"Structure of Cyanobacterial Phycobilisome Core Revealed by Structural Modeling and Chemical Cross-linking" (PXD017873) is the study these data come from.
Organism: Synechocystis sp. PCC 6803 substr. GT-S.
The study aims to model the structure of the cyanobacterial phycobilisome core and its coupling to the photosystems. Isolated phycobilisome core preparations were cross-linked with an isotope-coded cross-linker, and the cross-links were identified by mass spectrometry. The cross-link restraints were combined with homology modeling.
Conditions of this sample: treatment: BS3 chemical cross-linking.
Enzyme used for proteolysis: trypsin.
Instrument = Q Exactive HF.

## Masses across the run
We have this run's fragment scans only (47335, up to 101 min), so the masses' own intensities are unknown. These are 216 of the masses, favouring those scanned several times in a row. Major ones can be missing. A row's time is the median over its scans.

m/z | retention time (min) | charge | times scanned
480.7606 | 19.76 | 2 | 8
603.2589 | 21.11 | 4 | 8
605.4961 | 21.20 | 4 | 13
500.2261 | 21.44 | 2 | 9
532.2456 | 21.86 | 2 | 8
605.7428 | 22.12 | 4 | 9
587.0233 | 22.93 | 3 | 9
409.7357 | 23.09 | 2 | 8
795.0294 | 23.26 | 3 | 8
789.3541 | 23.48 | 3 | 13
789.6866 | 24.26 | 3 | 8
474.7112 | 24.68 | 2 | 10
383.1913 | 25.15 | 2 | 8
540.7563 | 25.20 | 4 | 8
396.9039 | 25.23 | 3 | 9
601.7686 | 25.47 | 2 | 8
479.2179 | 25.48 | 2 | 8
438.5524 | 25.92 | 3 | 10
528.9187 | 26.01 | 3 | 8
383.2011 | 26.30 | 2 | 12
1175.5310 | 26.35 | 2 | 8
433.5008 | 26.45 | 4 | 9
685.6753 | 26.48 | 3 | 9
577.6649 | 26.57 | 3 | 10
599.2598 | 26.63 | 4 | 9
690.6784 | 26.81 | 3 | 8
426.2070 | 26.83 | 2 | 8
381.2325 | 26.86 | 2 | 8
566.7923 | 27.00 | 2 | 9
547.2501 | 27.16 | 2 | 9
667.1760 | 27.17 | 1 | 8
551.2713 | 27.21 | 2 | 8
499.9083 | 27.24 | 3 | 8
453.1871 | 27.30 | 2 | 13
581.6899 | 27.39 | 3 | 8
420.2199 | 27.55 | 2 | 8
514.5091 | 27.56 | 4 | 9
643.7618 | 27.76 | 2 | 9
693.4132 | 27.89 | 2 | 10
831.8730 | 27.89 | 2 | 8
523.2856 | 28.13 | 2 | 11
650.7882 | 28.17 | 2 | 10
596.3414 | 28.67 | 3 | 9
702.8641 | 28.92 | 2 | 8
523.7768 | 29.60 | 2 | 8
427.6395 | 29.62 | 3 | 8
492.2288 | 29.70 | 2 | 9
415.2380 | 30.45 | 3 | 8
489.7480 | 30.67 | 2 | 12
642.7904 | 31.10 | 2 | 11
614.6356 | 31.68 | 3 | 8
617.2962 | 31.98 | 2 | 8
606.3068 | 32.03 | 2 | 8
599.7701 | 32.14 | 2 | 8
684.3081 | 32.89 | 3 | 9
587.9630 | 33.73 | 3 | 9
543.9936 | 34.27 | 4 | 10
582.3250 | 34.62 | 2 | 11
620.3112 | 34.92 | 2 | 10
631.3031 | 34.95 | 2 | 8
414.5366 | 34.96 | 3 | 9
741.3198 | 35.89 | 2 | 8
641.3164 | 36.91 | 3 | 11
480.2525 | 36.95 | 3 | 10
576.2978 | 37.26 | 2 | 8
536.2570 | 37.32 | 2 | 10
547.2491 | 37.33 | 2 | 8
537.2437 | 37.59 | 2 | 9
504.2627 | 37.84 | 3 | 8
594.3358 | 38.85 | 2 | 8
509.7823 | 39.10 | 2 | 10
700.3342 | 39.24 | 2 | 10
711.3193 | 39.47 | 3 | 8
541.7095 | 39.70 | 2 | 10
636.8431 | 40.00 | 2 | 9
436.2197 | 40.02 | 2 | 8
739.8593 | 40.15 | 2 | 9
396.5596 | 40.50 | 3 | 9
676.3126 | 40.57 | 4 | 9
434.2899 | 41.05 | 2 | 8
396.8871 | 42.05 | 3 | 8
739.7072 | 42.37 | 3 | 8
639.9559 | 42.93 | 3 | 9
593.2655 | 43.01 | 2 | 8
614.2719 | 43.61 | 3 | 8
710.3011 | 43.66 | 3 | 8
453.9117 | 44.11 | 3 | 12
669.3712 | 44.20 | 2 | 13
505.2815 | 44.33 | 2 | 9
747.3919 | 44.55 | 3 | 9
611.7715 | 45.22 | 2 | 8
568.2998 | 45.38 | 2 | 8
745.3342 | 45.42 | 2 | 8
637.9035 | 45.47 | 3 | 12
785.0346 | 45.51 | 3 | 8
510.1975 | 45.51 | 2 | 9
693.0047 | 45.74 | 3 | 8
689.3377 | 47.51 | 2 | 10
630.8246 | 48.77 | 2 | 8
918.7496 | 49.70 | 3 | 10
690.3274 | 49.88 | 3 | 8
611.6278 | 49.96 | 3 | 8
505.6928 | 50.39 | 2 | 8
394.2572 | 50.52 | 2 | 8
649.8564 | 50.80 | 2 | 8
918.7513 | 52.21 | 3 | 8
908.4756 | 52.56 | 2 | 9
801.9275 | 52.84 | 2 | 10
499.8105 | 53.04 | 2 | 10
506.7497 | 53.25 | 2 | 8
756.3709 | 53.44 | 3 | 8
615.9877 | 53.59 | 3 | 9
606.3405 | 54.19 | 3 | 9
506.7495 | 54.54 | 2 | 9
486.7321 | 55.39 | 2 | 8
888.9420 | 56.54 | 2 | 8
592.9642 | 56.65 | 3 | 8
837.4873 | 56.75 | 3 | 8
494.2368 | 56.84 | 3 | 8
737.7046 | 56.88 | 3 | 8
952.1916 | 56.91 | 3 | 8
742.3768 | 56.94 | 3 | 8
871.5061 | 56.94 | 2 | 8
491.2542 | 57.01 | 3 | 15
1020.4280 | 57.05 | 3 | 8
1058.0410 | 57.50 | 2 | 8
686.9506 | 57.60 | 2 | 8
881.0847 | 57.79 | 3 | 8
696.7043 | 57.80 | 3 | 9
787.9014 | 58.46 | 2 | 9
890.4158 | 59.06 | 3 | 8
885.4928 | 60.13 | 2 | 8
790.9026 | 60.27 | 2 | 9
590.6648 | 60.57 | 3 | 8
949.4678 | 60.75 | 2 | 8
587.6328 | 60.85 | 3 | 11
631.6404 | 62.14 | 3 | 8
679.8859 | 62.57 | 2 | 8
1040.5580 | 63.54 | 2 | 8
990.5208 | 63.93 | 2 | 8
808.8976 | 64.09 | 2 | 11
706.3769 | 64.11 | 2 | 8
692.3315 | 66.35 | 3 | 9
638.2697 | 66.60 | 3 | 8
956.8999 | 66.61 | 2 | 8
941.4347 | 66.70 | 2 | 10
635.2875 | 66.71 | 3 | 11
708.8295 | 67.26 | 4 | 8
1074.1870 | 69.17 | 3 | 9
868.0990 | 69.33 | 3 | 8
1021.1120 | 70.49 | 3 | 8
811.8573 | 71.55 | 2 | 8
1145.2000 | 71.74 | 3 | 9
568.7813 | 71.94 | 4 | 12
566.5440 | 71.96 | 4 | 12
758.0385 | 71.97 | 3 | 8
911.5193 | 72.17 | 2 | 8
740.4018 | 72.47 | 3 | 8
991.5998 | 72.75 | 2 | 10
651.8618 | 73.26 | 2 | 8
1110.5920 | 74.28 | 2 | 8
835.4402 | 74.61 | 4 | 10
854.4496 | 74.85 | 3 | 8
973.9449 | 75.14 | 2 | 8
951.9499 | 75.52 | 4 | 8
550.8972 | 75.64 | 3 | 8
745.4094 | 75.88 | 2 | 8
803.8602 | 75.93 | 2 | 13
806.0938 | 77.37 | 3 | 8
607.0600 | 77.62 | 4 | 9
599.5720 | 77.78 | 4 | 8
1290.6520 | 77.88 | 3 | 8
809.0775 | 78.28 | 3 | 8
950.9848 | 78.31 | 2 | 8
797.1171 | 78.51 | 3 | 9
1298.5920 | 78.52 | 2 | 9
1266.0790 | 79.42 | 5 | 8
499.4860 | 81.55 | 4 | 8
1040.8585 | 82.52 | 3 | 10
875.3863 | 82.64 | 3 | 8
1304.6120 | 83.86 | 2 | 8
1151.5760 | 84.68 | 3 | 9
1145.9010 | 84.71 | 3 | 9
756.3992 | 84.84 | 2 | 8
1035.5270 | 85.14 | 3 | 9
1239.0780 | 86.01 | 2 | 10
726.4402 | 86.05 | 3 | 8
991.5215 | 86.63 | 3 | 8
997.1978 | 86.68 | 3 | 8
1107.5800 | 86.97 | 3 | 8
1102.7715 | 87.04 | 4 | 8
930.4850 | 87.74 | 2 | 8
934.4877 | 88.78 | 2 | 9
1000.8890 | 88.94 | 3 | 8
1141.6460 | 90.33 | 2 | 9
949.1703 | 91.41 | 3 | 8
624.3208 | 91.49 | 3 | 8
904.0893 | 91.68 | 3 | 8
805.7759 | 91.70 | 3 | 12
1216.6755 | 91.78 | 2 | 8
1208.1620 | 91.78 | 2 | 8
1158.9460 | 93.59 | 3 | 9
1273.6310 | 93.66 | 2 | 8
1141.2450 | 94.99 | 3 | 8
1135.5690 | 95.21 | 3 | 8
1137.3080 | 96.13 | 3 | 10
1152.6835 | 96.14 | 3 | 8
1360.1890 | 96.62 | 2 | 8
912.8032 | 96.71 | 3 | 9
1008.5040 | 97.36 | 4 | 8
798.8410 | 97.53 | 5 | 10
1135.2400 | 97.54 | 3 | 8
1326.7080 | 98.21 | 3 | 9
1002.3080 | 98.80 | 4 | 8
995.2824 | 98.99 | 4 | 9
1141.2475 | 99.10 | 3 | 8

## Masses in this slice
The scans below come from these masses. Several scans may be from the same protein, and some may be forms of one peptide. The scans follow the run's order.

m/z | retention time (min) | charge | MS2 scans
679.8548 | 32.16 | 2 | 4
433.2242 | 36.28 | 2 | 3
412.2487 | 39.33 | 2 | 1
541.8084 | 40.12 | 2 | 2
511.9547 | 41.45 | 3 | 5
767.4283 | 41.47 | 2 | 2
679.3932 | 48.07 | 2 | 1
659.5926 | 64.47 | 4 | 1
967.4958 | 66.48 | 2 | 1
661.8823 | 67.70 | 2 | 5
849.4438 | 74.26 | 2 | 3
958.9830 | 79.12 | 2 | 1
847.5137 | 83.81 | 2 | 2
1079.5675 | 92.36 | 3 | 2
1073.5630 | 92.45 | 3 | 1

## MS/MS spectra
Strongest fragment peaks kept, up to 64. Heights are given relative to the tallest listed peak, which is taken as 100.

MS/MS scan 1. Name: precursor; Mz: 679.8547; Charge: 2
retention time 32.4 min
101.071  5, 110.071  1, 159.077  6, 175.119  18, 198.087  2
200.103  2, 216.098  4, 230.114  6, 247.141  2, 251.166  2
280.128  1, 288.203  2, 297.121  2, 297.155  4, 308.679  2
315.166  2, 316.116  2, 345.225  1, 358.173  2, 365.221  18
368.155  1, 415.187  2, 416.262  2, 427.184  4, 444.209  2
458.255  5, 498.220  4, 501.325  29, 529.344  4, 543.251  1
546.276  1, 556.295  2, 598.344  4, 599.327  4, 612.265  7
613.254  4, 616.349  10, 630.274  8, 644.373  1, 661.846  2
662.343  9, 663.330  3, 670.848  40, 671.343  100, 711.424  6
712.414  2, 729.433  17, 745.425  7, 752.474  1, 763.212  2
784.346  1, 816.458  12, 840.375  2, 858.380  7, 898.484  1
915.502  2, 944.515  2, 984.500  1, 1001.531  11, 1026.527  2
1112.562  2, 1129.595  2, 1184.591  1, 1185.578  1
Assignments: y1 +R (175.119), y2 +I (288.203), y3 +Q (416.262), y4 +I (529.344), y5 +D (644.373), y6 +T (745.425), y7 +A (816.458), y8 +Q (944.515), y9 +G (1001.531), y10 +Q (1129.595), b2 +TG (159.077), b3 +A (230.114), b4 +Q (358.173), b6 +GQ (543.251), b12 (1184.591), y10-NH3 (1112.562), y10-H2O(2+) (556.295), prec-H2O(2+) (670.848), prec-NH3(2+) (671.343), int(AQ) (200.103), Q immonium (101.071)
First choice: TGAQGQATDIQIR (confident, 99%)
Protein: Putative ATP-dependent Clp protease proteolytic subunit-like (clpR, P74466)

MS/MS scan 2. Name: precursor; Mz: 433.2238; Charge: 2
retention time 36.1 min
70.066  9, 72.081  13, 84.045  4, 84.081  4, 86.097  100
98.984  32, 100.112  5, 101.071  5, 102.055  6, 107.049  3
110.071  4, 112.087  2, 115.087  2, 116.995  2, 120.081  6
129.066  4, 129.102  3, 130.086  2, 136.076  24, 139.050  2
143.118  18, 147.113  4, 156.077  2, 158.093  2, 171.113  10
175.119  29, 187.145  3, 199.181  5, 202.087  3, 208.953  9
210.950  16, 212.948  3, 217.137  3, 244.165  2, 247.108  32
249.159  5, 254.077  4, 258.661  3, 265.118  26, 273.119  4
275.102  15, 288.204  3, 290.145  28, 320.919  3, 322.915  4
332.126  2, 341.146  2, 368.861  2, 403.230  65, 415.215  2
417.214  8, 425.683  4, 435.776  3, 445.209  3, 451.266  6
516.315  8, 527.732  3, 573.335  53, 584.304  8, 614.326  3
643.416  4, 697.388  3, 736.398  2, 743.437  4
Assignments: y1 +R (175.119), y2 +D (290.145), y3 +I (403.230), y4 +L (516.315), y4(2+) (258.661), y5 +G (573.335), y6 +Y (736.398), y1-NH3 (158.093), y2-NH3 (273.119), b2-H2O (275.102), b3-H2O (332.126), b4-H2O (445.209), a1 (102.055), a2 (265.118), int(GL-CO) (143.118), int(GL) (171.113), E-H2O immonium (84.045), L/I immonium (86.097), R-NH3 immonium (112.087), Y immonium (136.076)
First choice: EYGLIDR (confident, 99%)
Protein: Putative ATP-dependent Clp protease proteolytic subunit-like (clpR, P74466)

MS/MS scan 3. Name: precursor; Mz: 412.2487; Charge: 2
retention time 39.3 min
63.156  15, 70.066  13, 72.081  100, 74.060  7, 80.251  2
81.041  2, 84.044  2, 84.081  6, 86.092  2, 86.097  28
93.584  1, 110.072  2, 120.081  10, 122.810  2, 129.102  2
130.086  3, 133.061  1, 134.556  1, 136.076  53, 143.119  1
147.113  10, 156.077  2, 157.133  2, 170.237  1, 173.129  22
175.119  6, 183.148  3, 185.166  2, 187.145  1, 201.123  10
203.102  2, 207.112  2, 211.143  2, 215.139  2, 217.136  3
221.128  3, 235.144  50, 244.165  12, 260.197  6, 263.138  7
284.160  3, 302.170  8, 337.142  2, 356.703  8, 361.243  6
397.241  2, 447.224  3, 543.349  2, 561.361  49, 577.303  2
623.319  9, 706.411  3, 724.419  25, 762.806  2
Assignments: y1 +K (147.113), y2 +I (260.197), y3 +T (361.243), y5 +SL (561.361), y6 +Y (724.419), b2 +VY (263.138), y1-H2O (129.102), y1-NH3 (130.086), y5-H2O (543.349), y6-H2O (706.411), a2 (235.144), int(SL-CO) (173.129), int(LT-CO) (187.145), int(SL) (201.123), int(LT) (215.139), int(SLT-H2O) (284.160), int(SLT) (302.170), V immonium (72.081), T immonium (74.060), K-NH3 immonium (84.081), L/I immonium (86.097), Y immonium (136.076)
First choice: VYSLTIK (confident, 99%)
Protein: Malic enzyme (me, P72661)

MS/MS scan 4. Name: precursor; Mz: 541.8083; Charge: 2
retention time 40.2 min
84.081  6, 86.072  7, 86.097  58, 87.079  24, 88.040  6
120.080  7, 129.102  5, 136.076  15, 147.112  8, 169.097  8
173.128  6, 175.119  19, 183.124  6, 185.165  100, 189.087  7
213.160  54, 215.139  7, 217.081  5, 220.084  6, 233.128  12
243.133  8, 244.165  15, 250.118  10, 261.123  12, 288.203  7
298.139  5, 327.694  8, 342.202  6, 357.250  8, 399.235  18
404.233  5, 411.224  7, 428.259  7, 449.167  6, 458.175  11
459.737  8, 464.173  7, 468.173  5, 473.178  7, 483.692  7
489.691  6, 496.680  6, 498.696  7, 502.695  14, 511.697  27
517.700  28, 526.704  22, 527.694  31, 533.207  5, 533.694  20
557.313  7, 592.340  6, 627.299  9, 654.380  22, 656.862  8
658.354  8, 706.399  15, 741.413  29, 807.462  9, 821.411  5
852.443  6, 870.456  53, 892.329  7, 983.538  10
Assignments: y1 +K (147.112), y2 +P (244.165), y3 +L (357.250), y6 +PAE (654.380), y6(2+) (327.694), y7 +S (741.413), y8 +E (870.456), y9 +L (983.538), b2 +VL (213.160), b3 +E (342.202), y1-H2O (129.102), y8-H2O (852.443), b4-H2O (411.224), a2 (185.165), int(PA) (169.097), int(ES-CO) (189.087), int(LE-CO) (215.139), int(ES) (217.081), int(LE) (243.133), int(PAE) (298.139), K-NH3 immonium (84.081), L/I immonium (86.097)
First choice: VLESPAELPK (confident, 99%)
Protein: Putative ATP-dependent Clp protease proteolytic subunit-like (clpR, P74466)

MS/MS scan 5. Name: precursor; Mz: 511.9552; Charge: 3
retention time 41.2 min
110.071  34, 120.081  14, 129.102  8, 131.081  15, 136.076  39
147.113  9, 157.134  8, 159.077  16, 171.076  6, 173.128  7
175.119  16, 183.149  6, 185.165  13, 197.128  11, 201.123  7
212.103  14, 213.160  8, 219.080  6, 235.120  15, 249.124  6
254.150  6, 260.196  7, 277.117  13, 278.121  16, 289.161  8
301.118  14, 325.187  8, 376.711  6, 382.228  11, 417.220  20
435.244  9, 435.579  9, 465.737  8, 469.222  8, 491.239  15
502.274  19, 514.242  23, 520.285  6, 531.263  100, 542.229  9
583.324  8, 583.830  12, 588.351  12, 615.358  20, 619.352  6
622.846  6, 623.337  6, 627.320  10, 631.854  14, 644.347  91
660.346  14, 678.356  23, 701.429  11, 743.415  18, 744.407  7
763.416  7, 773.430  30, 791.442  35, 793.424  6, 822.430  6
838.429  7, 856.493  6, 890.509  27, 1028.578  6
Assignments: y1 +R (175.119), y2 +N (289.161), y3 +Q (417.220), y4 +N (531.263), y5 +L (644.347), y6 +V (743.415), y7 +I (856.493), y9 +AT (1028.578), y10(2+) +H (583.324), y11(2+) +P (631.854), b2 +AS (159.077), b7 (678.356), b8 +I (791.442), b9 +V (890.509), y4-NH3 (514.242), y5-NH3 (627.320), y11-H2O(2+) (622.846), y11-NH3(2+) (623.337), b3-H2O (254.150), b7-H2O (660.346), b8-H2O (773.430), a2 (131.081), int(SL-CO) (173.128), int(IV-CO) (185.165), int(SL) (201.123), int(IV) (213.160), int(PH) (235.120), int(PHATI) (520.285), int(PHATIV) (619.352), H immonium (110.071)
First choice: ASLPHATIVLNQNR (confident, 99%)
Protein: Putative ATP-dependent Clp protease proteolytic subunit-like (clpR, P74466)

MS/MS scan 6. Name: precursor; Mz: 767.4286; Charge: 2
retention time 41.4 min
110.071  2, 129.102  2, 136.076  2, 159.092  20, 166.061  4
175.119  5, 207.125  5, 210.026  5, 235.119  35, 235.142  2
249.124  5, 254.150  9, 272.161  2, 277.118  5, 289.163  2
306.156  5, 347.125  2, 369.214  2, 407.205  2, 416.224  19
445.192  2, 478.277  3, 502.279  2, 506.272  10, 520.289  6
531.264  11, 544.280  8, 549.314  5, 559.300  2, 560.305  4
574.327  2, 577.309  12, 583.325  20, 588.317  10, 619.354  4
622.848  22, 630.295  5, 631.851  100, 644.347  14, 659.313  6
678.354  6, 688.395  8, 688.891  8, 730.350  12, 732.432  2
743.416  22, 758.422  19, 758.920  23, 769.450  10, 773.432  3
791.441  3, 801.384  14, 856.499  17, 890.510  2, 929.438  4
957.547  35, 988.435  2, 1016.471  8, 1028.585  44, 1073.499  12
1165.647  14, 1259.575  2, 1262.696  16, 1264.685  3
Same neutral mass as scan 5, at another charge and at about the same time. Recurring here: that scan's y2, y4, y5, y6, y7, y9, y10(2+) and y11(2+).
Assignments: y1 +R (175.119), y2 +N (289.163), y4 +NQ (531.264), y5 +L (644.347), y6 +V (743.416), y7 +I (856.499), y8 +T (957.547), y9 +A (1028.585), y10 +H (1165.647), y10(2+) (583.325), y11 +P (1262.696), y11(2+) (631.851), y12(2+) +L (688.395), b3 +ASL (272.161), b4 +P (369.214), b5 +H (506.272), b6 +A (577.309), b7 +T (678.354), b8 +I (791.441), b9 +V (890.510), y11-H2O(2+) (622.848), b3-H2O (254.150), b6-H2O (559.300), b8-H2O (773.432), a5 (478.277), a6 (549.314), prec-H2O(2+) (758.422), prec-NH3(2+) (758.920), int(PH-CO) (207.125), int(PH) (235.119), int(PHA) (306.156), int(PHAT) (407.205), int(PHATI) (520.289), int(PHATIV) (619.354), H immonium (110.071), y12(2+) 13C (688.891)
First choice: ASLPHATIVLNQNR (confident, 99%)
Protein: Putative ATP-dependent Clp protease proteolytic subunit-like (clpR, P74466)

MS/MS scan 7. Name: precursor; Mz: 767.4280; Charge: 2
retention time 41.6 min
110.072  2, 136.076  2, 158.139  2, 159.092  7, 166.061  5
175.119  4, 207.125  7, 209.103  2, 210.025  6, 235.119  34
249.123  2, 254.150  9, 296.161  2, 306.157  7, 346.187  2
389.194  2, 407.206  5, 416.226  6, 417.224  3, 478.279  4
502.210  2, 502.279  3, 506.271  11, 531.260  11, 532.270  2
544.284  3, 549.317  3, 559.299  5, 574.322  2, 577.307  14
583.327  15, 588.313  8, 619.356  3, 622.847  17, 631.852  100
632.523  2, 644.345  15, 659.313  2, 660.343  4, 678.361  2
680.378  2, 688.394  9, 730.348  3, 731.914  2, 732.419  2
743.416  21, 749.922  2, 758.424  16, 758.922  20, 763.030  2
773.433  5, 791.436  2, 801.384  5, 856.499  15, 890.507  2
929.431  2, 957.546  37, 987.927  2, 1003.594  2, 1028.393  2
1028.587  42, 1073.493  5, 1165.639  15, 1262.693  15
The same precursor as scan 6 and at about the same time. The peaks in common include that scan's y7, y8, y9, y10, y10(2+), y11, y11(2+) and y12(2+).
Assignments: y1 +R (175.119), y3 +QN (417.224), y4 +N (531.260), y5 +L (644.345), y6 +V (743.416), y7 +I (856.499), y8 +T (957.546), y9 +A (1028.587), y10 +H (1165.639), y10(2+) (583.327), y11 +P (1262.693), y11(2+) (631.852), y12(2+) +L (688.394), y13(2+) +S (731.914), b5 (506.271), b6 +A (577.307), b7 +T (678.361), b8 +I (791.436), b9 +V (890.507), b10 +L (1003.594), b13(2+) +NQN (680.378), y10-H2O(2+) (574.322), y11-H2O(2+) (622.847), b3-H2O (254.150), b6-H2O (559.299), b7-H2O (660.343), b8-H2O (773.433), a5 (478.279), a6 (549.317), prec-H2O(2+) (758.424), prec-NH3(2+) (758.922), int(PH-CO) (207.125), int(HA) (209.103), int(PH) (235.119), int(PHA) (306.157), int(PHAT) (407.206), int(PHATIV) (619.356), H immonium (110.072), y13(2+) 13C (732.419)
First choice: ASLPHATIVLNQNR (confident, 99%)
Protein: Putative ATP-dependent Clp protease proteolytic subunit-like (clpR, P74466)

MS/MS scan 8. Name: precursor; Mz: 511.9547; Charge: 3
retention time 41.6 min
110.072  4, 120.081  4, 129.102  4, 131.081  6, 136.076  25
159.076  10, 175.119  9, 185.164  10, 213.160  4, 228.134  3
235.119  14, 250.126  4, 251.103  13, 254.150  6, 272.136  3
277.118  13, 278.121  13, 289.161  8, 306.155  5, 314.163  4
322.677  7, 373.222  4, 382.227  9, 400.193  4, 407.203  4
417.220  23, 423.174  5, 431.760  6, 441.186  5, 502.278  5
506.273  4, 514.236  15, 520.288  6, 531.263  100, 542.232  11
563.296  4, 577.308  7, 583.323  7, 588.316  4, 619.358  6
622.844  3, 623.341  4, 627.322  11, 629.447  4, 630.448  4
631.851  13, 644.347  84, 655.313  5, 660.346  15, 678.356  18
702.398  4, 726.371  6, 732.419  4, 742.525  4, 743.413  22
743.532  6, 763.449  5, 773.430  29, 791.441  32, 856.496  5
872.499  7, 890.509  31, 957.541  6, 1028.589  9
Same neutral mass as scan 6, at another charge and at about the same time. The peaks in common include that scan's y4, y5, y6, y7, y8, y9, y10(2+) and y11(2+).
Assignments: y1 +R (175.119), y2 +N (289.161), y3 +Q (417.220), y4 +N (531.263), y5 +L (644.347), y5(2+) (322.677), y6 +V (743.413), y7 +I (856.496), y8 +T (957.541), y9 +A (1028.589), y10(2+) +H (583.323), y11(2+) +P (631.851), b2 +AS (159.076), b5 +LPH (506.273), b6 +A (577.308), b7 +T (678.356), b8 +I (791.441), b9 +V (890.509), y2-NH3 (272.136), y3-NH3 (400.193), y4-NH3 (514.236), y5-NH3 (627.322), y5-NH3(2+) (314.163), y11-H2O(2+) (622.844), b3-H2O (254.150), b7-H2O (660.346), b8-H2O (773.430), b9-H2O (872.499), a2 (131.081), a8 (763.449), int(IV-CO) (185.164), int(IV) (213.160), int(LN) (228.134), int(PH) (235.119), int(PHA) (306.155), int(PHAT) (407.203), int(PHATI) (520.288), int(PHATIV) (619.358), H immonium (110.072), y11-H2O(2+) 13C (623.341)
First choice: ASLPHATIVLNQNR (confident, 99%)
Protein: Putative ATP-dependent Clp protease proteolytic subunit-like (clpR, P74466)

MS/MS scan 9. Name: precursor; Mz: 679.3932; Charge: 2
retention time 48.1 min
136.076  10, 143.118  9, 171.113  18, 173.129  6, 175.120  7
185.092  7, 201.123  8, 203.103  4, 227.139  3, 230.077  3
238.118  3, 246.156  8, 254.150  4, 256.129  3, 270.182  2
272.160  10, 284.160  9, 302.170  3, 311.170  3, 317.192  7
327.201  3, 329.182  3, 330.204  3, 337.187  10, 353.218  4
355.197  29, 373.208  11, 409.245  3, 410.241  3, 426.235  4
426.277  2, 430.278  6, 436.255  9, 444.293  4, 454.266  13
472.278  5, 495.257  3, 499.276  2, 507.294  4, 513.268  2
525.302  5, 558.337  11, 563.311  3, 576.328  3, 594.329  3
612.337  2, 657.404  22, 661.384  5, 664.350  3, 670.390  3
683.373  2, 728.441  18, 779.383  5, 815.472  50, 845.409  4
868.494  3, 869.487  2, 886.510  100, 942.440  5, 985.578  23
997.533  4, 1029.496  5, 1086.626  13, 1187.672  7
Assignments: y1 +R (175.120), y2 +A (246.156), y3 +A (317.192), y4 +L (430.278), y5 +Q (558.337), y6 +V (657.404), y7 +A (728.441), y8 +S (815.472), y9 +A (886.510), y10 +V (985.578), y11 +T (1086.626), y12 +T (1187.672), b2 +VA (171.113), b3 +T (272.160), b4 +T (373.208), b5 +V (472.278), y9-H2O (868.494), y9-NH3 (869.487), b3-H2O (254.150), b4-H2O (355.197), b5-H2O (454.266), b6-H2O (525.302), b7-H2O (612.337), b8-H2O (683.373), a2 (143.118), prec-H2O(2+) (670.390), int(TV-CO) (173.129), int(TT-H2O) (185.092), int(TV) (201.123), int(TT) (203.103), int(TTV-H2O) (284.160), int(TTV) (302.170), int(VASA) (329.182)
First choice: VATTVASAVQLAAR (confident, 99%)
Protein: Malic enzyme (me, P72661)

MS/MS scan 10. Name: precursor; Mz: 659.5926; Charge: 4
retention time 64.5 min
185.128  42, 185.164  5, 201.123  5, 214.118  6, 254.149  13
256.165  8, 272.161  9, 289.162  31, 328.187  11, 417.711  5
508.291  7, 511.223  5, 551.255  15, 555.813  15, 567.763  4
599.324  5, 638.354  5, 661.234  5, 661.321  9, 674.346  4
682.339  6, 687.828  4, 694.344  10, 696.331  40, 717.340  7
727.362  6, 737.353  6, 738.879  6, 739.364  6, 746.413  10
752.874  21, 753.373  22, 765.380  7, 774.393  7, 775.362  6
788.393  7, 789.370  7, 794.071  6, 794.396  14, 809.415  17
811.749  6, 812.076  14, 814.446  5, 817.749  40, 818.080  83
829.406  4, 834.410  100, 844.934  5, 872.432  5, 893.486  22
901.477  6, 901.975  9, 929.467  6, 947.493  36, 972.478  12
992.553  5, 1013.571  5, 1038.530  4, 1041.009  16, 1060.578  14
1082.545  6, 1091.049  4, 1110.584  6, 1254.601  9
Assignments: y2 +NR (289.162), y4 +FD (551.255), y6 +SV (737.353), y7 +P (834.410), y7(2+) (417.711), y8 +I (947.493), y9 +I (1060.578), y10(2+) +H (599.324), y17(2+) (972.478), y18(2+) +H (1041.009), y18(3+) (694.344), y19(3+) +V (727.362), y21(3+) +SL (794.071), y22(3+) +A (817.749), b2 +AI (185.128), b3 +A (256.165), b9 (893.486), b15(2+) (788.393), b16(2+) +I (844.934), b17(2+) +I (901.477), int(SL) (201.123), int(IAS-H2O) (254.149), int(IAS) (272.161), y22(3+) 13C (818.080), b17(2+) 13C (901.975)
First choice: AIASLVHSNTLDSEHIIPSVFDNR (confident, 99%)
Protein: Malic enzyme (me, P72661)

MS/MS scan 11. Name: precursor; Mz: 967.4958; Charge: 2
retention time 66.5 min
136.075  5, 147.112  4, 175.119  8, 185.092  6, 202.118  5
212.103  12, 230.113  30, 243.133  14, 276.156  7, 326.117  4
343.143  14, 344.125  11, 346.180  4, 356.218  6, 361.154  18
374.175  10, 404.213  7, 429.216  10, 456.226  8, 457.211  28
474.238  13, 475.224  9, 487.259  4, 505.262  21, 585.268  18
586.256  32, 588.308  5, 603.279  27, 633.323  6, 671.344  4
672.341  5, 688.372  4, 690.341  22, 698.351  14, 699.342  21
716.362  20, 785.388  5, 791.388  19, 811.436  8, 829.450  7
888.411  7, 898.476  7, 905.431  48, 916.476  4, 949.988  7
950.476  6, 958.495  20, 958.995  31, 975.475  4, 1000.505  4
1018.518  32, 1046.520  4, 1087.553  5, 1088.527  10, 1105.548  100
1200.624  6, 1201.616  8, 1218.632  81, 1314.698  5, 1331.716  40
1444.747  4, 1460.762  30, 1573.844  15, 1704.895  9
Assignments: y1 +K (147.112), y2 +E (276.156), y3 +Q (404.213), y4 +T (505.262), y5 +Q (633.323), y6 +G (690.341), y7 +T (791.388), y8 +N (905.431), y9 +L (1018.518), y10 +S (1105.548), y11 +L (1218.632), y12 +I (1331.716), y13 +E (1460.762), y14 +L (1573.844), y15 +M (1704.895), b2 +QT (230.113), b3 +M (361.154), b4 +L (474.238), b5 +E (603.279), b6 +I (716.362), b7 +L (829.450), b8 +S (916.476), y8-NH3 (888.411), y9-H2O (1000.505), y10-NH3 (1088.527), y11-H2O (1200.624), y11-NH3 (1201.616), y12-NH3 (1314.698), b2-H2O (212.103), b3-H2O (343.143), b3-NH3 (344.125), b4-H2O (456.226), b4-NH3 (457.211), b5-H2O (585.268), b5-NH3 (586.256), b6-H2O (698.351), b6-NH3 (699.342), b7-H2O (811.436), b8-H2O (898.476), a2 (202.118), a6 (688.372), prec-H2O(2+) (958.495), int(LE) (243.133), int(TML) (346.180), int(LEI) (356.218), int(MLE) (374.175), int(TMLE) (475.224), int(MLEI) (487.259), prec-H2O(2+) 13C (958.995)
First choice: QTMLEILSLNTGQTQEK (confident, 99%)
Protein: Putative ATP-dependent Clp protease proteolytic subunit-like (clpR, P74466)

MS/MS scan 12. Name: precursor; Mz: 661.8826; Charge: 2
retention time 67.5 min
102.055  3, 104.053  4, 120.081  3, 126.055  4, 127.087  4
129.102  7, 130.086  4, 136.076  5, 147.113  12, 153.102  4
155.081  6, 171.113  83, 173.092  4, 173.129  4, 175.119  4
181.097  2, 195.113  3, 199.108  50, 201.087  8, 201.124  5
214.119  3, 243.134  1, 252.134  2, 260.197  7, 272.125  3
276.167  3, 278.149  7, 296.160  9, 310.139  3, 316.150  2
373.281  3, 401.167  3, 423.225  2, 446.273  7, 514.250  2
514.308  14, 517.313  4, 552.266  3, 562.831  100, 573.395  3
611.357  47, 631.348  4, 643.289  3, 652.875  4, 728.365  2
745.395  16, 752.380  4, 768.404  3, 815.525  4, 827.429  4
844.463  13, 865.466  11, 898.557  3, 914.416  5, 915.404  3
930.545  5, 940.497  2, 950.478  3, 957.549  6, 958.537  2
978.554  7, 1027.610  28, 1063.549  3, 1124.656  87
Assignments: y1 +K (147.113), y2 +L (260.197), y3 +L (373.281), y5 +SL (573.395), y7 +LE (815.525), y8 +D (930.545), y9 +P (1027.610), y9(2+) (514.308), y10 +P (1124.656), y10(2+) (562.831), y11(2+) +P (611.357), b2 +TP (199.108), b3 +P (296.160), b9 (950.478), y1-H2O (129.102), y1-NH3 (130.086), b2-H2O (181.097), b3-H2O (278.149), a2 (171.113), prec-H2O(2+) (652.875), int(SL-CO) (173.129), int(PP) (195.113), int(SL) (201.124), int(LE) (243.134), int(PPD) (310.139), int(PPDL) (423.225), int(PPDLE) (552.266), E immonium (102.055)
First choice: TPPPDLESLLLK (confident, 99%)
Protein: Putative ATP-dependent Clp protease proteolytic subunit-like (clpR, P74466)

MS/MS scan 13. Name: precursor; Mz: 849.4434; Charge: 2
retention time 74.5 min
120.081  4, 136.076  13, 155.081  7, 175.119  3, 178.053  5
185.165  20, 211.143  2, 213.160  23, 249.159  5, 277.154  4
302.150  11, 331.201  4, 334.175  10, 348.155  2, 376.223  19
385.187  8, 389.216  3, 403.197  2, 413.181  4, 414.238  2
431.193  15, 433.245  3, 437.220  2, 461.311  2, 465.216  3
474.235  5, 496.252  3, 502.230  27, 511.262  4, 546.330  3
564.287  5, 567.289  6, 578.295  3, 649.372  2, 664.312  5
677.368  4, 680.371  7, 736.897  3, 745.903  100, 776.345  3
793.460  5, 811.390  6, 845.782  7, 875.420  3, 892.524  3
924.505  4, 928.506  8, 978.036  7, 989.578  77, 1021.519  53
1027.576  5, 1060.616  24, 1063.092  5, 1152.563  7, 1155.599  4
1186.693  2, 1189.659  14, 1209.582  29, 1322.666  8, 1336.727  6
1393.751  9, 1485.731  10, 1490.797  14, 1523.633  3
Assignments: y6 (664.312), y7 +F (811.390), y9 +PL (1021.519), y9(2+) (511.262), y10 +M (1152.563), y11 +G (1209.582), y12 +L (1322.666), y13 +Y (1485.731), b2 +IV (213.160), b3 +Y (376.223), b5 +LG (546.330), b6 +M (677.368), a2 (185.165), a6 (649.372), int(YLG) (334.175), int(VYLG) (433.245), int(YLGM) (465.216), F immonium (120.081), Y immonium (136.076)
First choice: IVYLGMPLFSSDEVK (confident, 99%)
Protein: Putative ATP-dependent Clp protease proteolytic subunit-like (clpR, P74466)

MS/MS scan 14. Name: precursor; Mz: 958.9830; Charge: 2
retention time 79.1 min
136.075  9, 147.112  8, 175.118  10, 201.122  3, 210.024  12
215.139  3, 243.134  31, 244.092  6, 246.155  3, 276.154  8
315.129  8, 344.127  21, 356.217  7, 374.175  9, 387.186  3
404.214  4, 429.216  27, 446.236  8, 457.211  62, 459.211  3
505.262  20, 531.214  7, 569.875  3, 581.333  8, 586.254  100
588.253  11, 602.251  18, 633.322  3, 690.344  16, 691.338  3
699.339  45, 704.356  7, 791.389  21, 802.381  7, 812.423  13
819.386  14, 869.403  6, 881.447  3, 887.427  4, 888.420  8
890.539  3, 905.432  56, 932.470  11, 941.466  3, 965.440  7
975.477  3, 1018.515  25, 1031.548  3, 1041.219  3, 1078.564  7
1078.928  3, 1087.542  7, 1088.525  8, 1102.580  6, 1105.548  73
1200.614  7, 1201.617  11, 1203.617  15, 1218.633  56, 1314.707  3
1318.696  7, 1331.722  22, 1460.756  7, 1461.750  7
Against scan 11, the neutral mass is about 17.03 Da lighter. The peaks in common include that scan's y6, y7, y8, y9, y10, y11, y12 and y13. Moved by the same mass: that scan's b3 to 344.127, b4 to 457.211, b5 to 586.254, b6 to 699.339, b7 to 812.423.
Assignments: y1 +K (147.112), y2 +E (276.154), y3 +Q (404.214), y4 +T (505.262), y5 +Q (633.322), y6 +G (690.344), y7 +T (791.389), y8 +N (905.432), y9 +L (1018.515), y10 +S (1105.548), y11 +L (1218.633), y12 +I (1331.722), y13 +E (1460.756), b3 +[Gln->pyro-Glu]-QTM (344.127), b4 +L (457.211), b5 +E (586.254), b6 +I (699.339), b7 +L (812.423), y3-NH3 (387.186), y8-H2O (887.427), y10-H2O (1087.542), y10-NH3 (1088.525), y11-H2O (1200.614), b8-H2O (881.447), a4 (429.216), int(LS) (201.122), int(LE-CO) (215.139), int(LE) (243.134), int(LEI) (356.217), int(MLE) (374.175), y11-H2O 13C (1201.617), y13 13C (1461.750)
First choice: [Gln->pyro-Glu]-QTMLEILSLNTGQTQEK (confident, 99%)
Protein: Putative ATP-dependent Clp protease proteolytic subunit-like (clpR, P74466)

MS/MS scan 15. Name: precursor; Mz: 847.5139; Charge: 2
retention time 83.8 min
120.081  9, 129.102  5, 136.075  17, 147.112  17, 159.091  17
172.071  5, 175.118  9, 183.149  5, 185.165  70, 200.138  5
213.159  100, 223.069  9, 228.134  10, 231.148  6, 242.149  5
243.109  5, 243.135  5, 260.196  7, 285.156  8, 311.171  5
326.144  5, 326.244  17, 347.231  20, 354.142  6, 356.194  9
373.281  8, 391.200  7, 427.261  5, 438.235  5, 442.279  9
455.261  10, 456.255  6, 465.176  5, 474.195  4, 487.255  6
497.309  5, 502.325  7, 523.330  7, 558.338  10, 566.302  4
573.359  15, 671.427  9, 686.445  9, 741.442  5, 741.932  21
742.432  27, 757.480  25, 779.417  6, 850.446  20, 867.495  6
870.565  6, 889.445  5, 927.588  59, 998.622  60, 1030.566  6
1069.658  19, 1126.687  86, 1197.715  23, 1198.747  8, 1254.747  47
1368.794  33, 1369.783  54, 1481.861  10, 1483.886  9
Assignments: y1 +K (147.112), y2 +L (260.196), y3 +L (373.281), y4 +E (502.325), y5 +A (573.359), y6 +I (686.445), y7 +A (757.480), y8 +L (870.565), y9 +G (927.588), y10 +A (998.622), y11 +A (1069.658), y12 +G (1126.687), y13 +A (1197.715), y14 +G (1254.747), y15 +N (1368.794), y16 +I (1481.861), y16(2+) (741.442), b2 +IV (213.159), b3 +I (326.244), b5 +NG (497.309), y1-H2O (129.102), a2 (185.165), int(NG) (172.071), int(IN-CO) (200.138), int(IN) (228.134), int(AGL) (242.149), int(NGA) (243.109), int(EL) (243.135), int(ING) (285.156), int(INGA) (356.194)
First choice: IVINGAGAAGLAIAELLK (confident, 99%)
Protein: Malic enzyme (me, P72661)

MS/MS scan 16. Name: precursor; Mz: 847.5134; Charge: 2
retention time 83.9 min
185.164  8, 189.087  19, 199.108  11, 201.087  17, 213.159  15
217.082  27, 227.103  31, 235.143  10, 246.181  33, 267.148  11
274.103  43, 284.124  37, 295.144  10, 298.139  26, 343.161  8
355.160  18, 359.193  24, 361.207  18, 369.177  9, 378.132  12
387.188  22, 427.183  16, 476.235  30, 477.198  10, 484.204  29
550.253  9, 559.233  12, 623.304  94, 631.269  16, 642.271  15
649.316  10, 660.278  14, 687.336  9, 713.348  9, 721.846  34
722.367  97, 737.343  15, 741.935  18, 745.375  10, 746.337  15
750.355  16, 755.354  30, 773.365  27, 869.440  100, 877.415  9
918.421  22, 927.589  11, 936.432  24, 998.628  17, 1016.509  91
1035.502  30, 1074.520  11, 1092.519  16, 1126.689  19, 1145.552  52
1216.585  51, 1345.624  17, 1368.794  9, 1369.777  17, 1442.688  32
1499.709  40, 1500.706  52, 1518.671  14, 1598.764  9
Same precursor as scan 15 and at about the same time. Recurring here: scan 15's b2, y9, y10, y12 and y15.
Assignments: y9 (927.589), y10 +A (998.628), y12 +GA (1126.689), y15 +NGA (1368.794), b2 +IV (213.159), a2 (185.164)
First choice: IVINGAGAAGLAIAELLK (fairly confident, 90%)
Protein: Malic enzyme (me, P72661)

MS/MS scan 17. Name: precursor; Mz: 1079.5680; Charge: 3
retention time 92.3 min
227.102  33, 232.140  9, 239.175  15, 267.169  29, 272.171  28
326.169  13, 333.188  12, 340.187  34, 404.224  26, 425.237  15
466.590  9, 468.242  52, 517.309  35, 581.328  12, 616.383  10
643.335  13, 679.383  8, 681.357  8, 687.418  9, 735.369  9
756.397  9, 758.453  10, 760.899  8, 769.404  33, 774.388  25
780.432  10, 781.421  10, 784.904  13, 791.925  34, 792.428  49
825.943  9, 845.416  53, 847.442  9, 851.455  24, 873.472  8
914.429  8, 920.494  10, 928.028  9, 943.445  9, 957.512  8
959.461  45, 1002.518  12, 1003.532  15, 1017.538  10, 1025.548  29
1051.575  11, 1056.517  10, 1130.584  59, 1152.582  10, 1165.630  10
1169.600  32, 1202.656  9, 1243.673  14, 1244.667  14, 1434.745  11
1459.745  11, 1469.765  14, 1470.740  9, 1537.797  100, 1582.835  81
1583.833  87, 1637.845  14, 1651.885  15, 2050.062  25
Assignments: y2 +GR (232.140), y3 +T (333.188), y4 +A (404.224), y5 +I (517.309), y6 +V (616.383), y7 +A (687.418), y8 +A (758.453), y9 +D (873.472), y10 +E (1002.518), y11 +Q (1130.584), y12 +I (1243.673), y15 +PEL (1582.835), y15(2+) (791.925), b3 +DPI (326.169), b4 +V (425.237), b6 +FA (643.335), b7 +M (774.388), b8 +A (845.416), b9 +N (959.461), b10 +P (1056.517), b11 +I (1169.600), y16-NH3(2+) (847.442), b11-NH3 (1152.582), int(PEL) (340.187), int(EIQP) (468.242), int(PELIQ) (581.328), y15(2+) 13C (792.428), y12 13C (1244.667), y15 13C (1583.833)
First choice: DPIVFAMANPIP[Oxidation]EIQPELIQEDAAVIATGR selected as M+2 (fairly confident, 85%); or DPIVFAMANP[Oxidation]IPEIQPELIQEDAAVIATGR selected as M+2 (doubtful, 10%)
Protein: Malic enzyme (me, P72661)

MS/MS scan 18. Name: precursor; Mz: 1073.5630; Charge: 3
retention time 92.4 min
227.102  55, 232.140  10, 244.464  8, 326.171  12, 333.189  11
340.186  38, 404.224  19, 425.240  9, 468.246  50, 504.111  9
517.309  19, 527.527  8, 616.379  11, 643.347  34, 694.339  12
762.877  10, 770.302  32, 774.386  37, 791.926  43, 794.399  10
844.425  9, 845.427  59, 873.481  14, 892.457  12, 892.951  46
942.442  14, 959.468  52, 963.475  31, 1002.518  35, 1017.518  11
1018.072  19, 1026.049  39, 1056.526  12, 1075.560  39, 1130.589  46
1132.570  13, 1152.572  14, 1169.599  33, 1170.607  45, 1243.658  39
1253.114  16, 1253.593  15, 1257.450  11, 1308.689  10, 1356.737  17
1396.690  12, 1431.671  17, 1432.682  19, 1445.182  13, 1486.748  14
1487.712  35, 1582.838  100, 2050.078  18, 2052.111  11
Assignments: y2 +GR (232.140), y3 +T (333.189), y4 +A (404.224), y5 +I (517.309), y6 +V (616.379), y9 +DAA (873.481), y10 +E (1002.518), y11 +Q (1130.589), y12 +I (1243.658), y13 +L (1356.737), y15 +PE (1582.838), y15(2+) (791.926), y19 (2050.078), b3 +DPI (326.171), b4 +V (425.240), b6 +FA (643.347), b7 +M (774.386), b8 +A (845.427), b9 +N (959.468), b10 +P (1056.526), b11 +I (1169.599), b9-NH3 (942.442), b11-NH3 (1152.572), int(PE) (227.102), int(IPE) (340.186), int(PEIQ) (468.246), int(PEIQPE) (694.339), b11 13C (1170.607)
First choice: DPIVFAMANPIPEIQPELIQEDAAVIATGR (confident, 99%)
Protein: Malic enzyme (me, P72661)

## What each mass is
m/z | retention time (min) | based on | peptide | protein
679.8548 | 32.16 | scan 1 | TGAQGQATDIQIR | clpR
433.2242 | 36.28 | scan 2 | EYGLIDR | clpR
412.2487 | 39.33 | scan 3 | VYSLTIK | Malic enzyme (P72661)
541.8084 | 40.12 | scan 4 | VLESPAELPK | clpR
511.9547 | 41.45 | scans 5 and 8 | ASLPHATIVLNQNR | clpR
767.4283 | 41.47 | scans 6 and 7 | ASLPHATIVLNQNR | clpR
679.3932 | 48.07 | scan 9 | VATTVASAVQLAAR | Malic enzyme (P72661)
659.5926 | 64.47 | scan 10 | AIASLVHSNTLDSEHIIPSVFDNR | Malic enzyme (P72661)
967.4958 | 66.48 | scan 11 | QTMLEILSLNTGQTQEK | clpR
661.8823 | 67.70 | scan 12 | TPPPDLESLLLK | clpR
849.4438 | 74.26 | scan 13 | IVYLGMPLFSSDEVK | clpR
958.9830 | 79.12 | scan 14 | [Gln->pyro-Glu]-QTMLEILSLNTGQTQEK | clpR
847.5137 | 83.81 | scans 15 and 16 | IVINGAGAAGLAIAELLK | Malic enzyme (P72661)
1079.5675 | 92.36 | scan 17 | DPIVFAMANPIP[Oxidation]EIQPELIQEDAAVIATGR selected as M+2 (site uncertain) | Malic enzyme (P72661)
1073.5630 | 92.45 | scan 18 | DPIVFAMANPIPEIQPELIQEDAAVIATGR | Malic enzyme (P72661)

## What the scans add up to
- Scans 1, 2, 4, 5, 6, 7, 8, 11, 12, 13 and 14: 7 peptides of Putative ATP-dependent Clp protease proteolytic subunit-like (clpR, P74466). These scans cover residues 18-29, 32-46, 135-161, 170-186 and 204-220 of its 225 residues.
- Scans 3, 9, 10, 15, 16, 17 and 18: 5 peptides of Malic enzyme (me, P72661). These scans cover residues 133-139, 266-283, 351-380 and 419-456 of its 463 residues.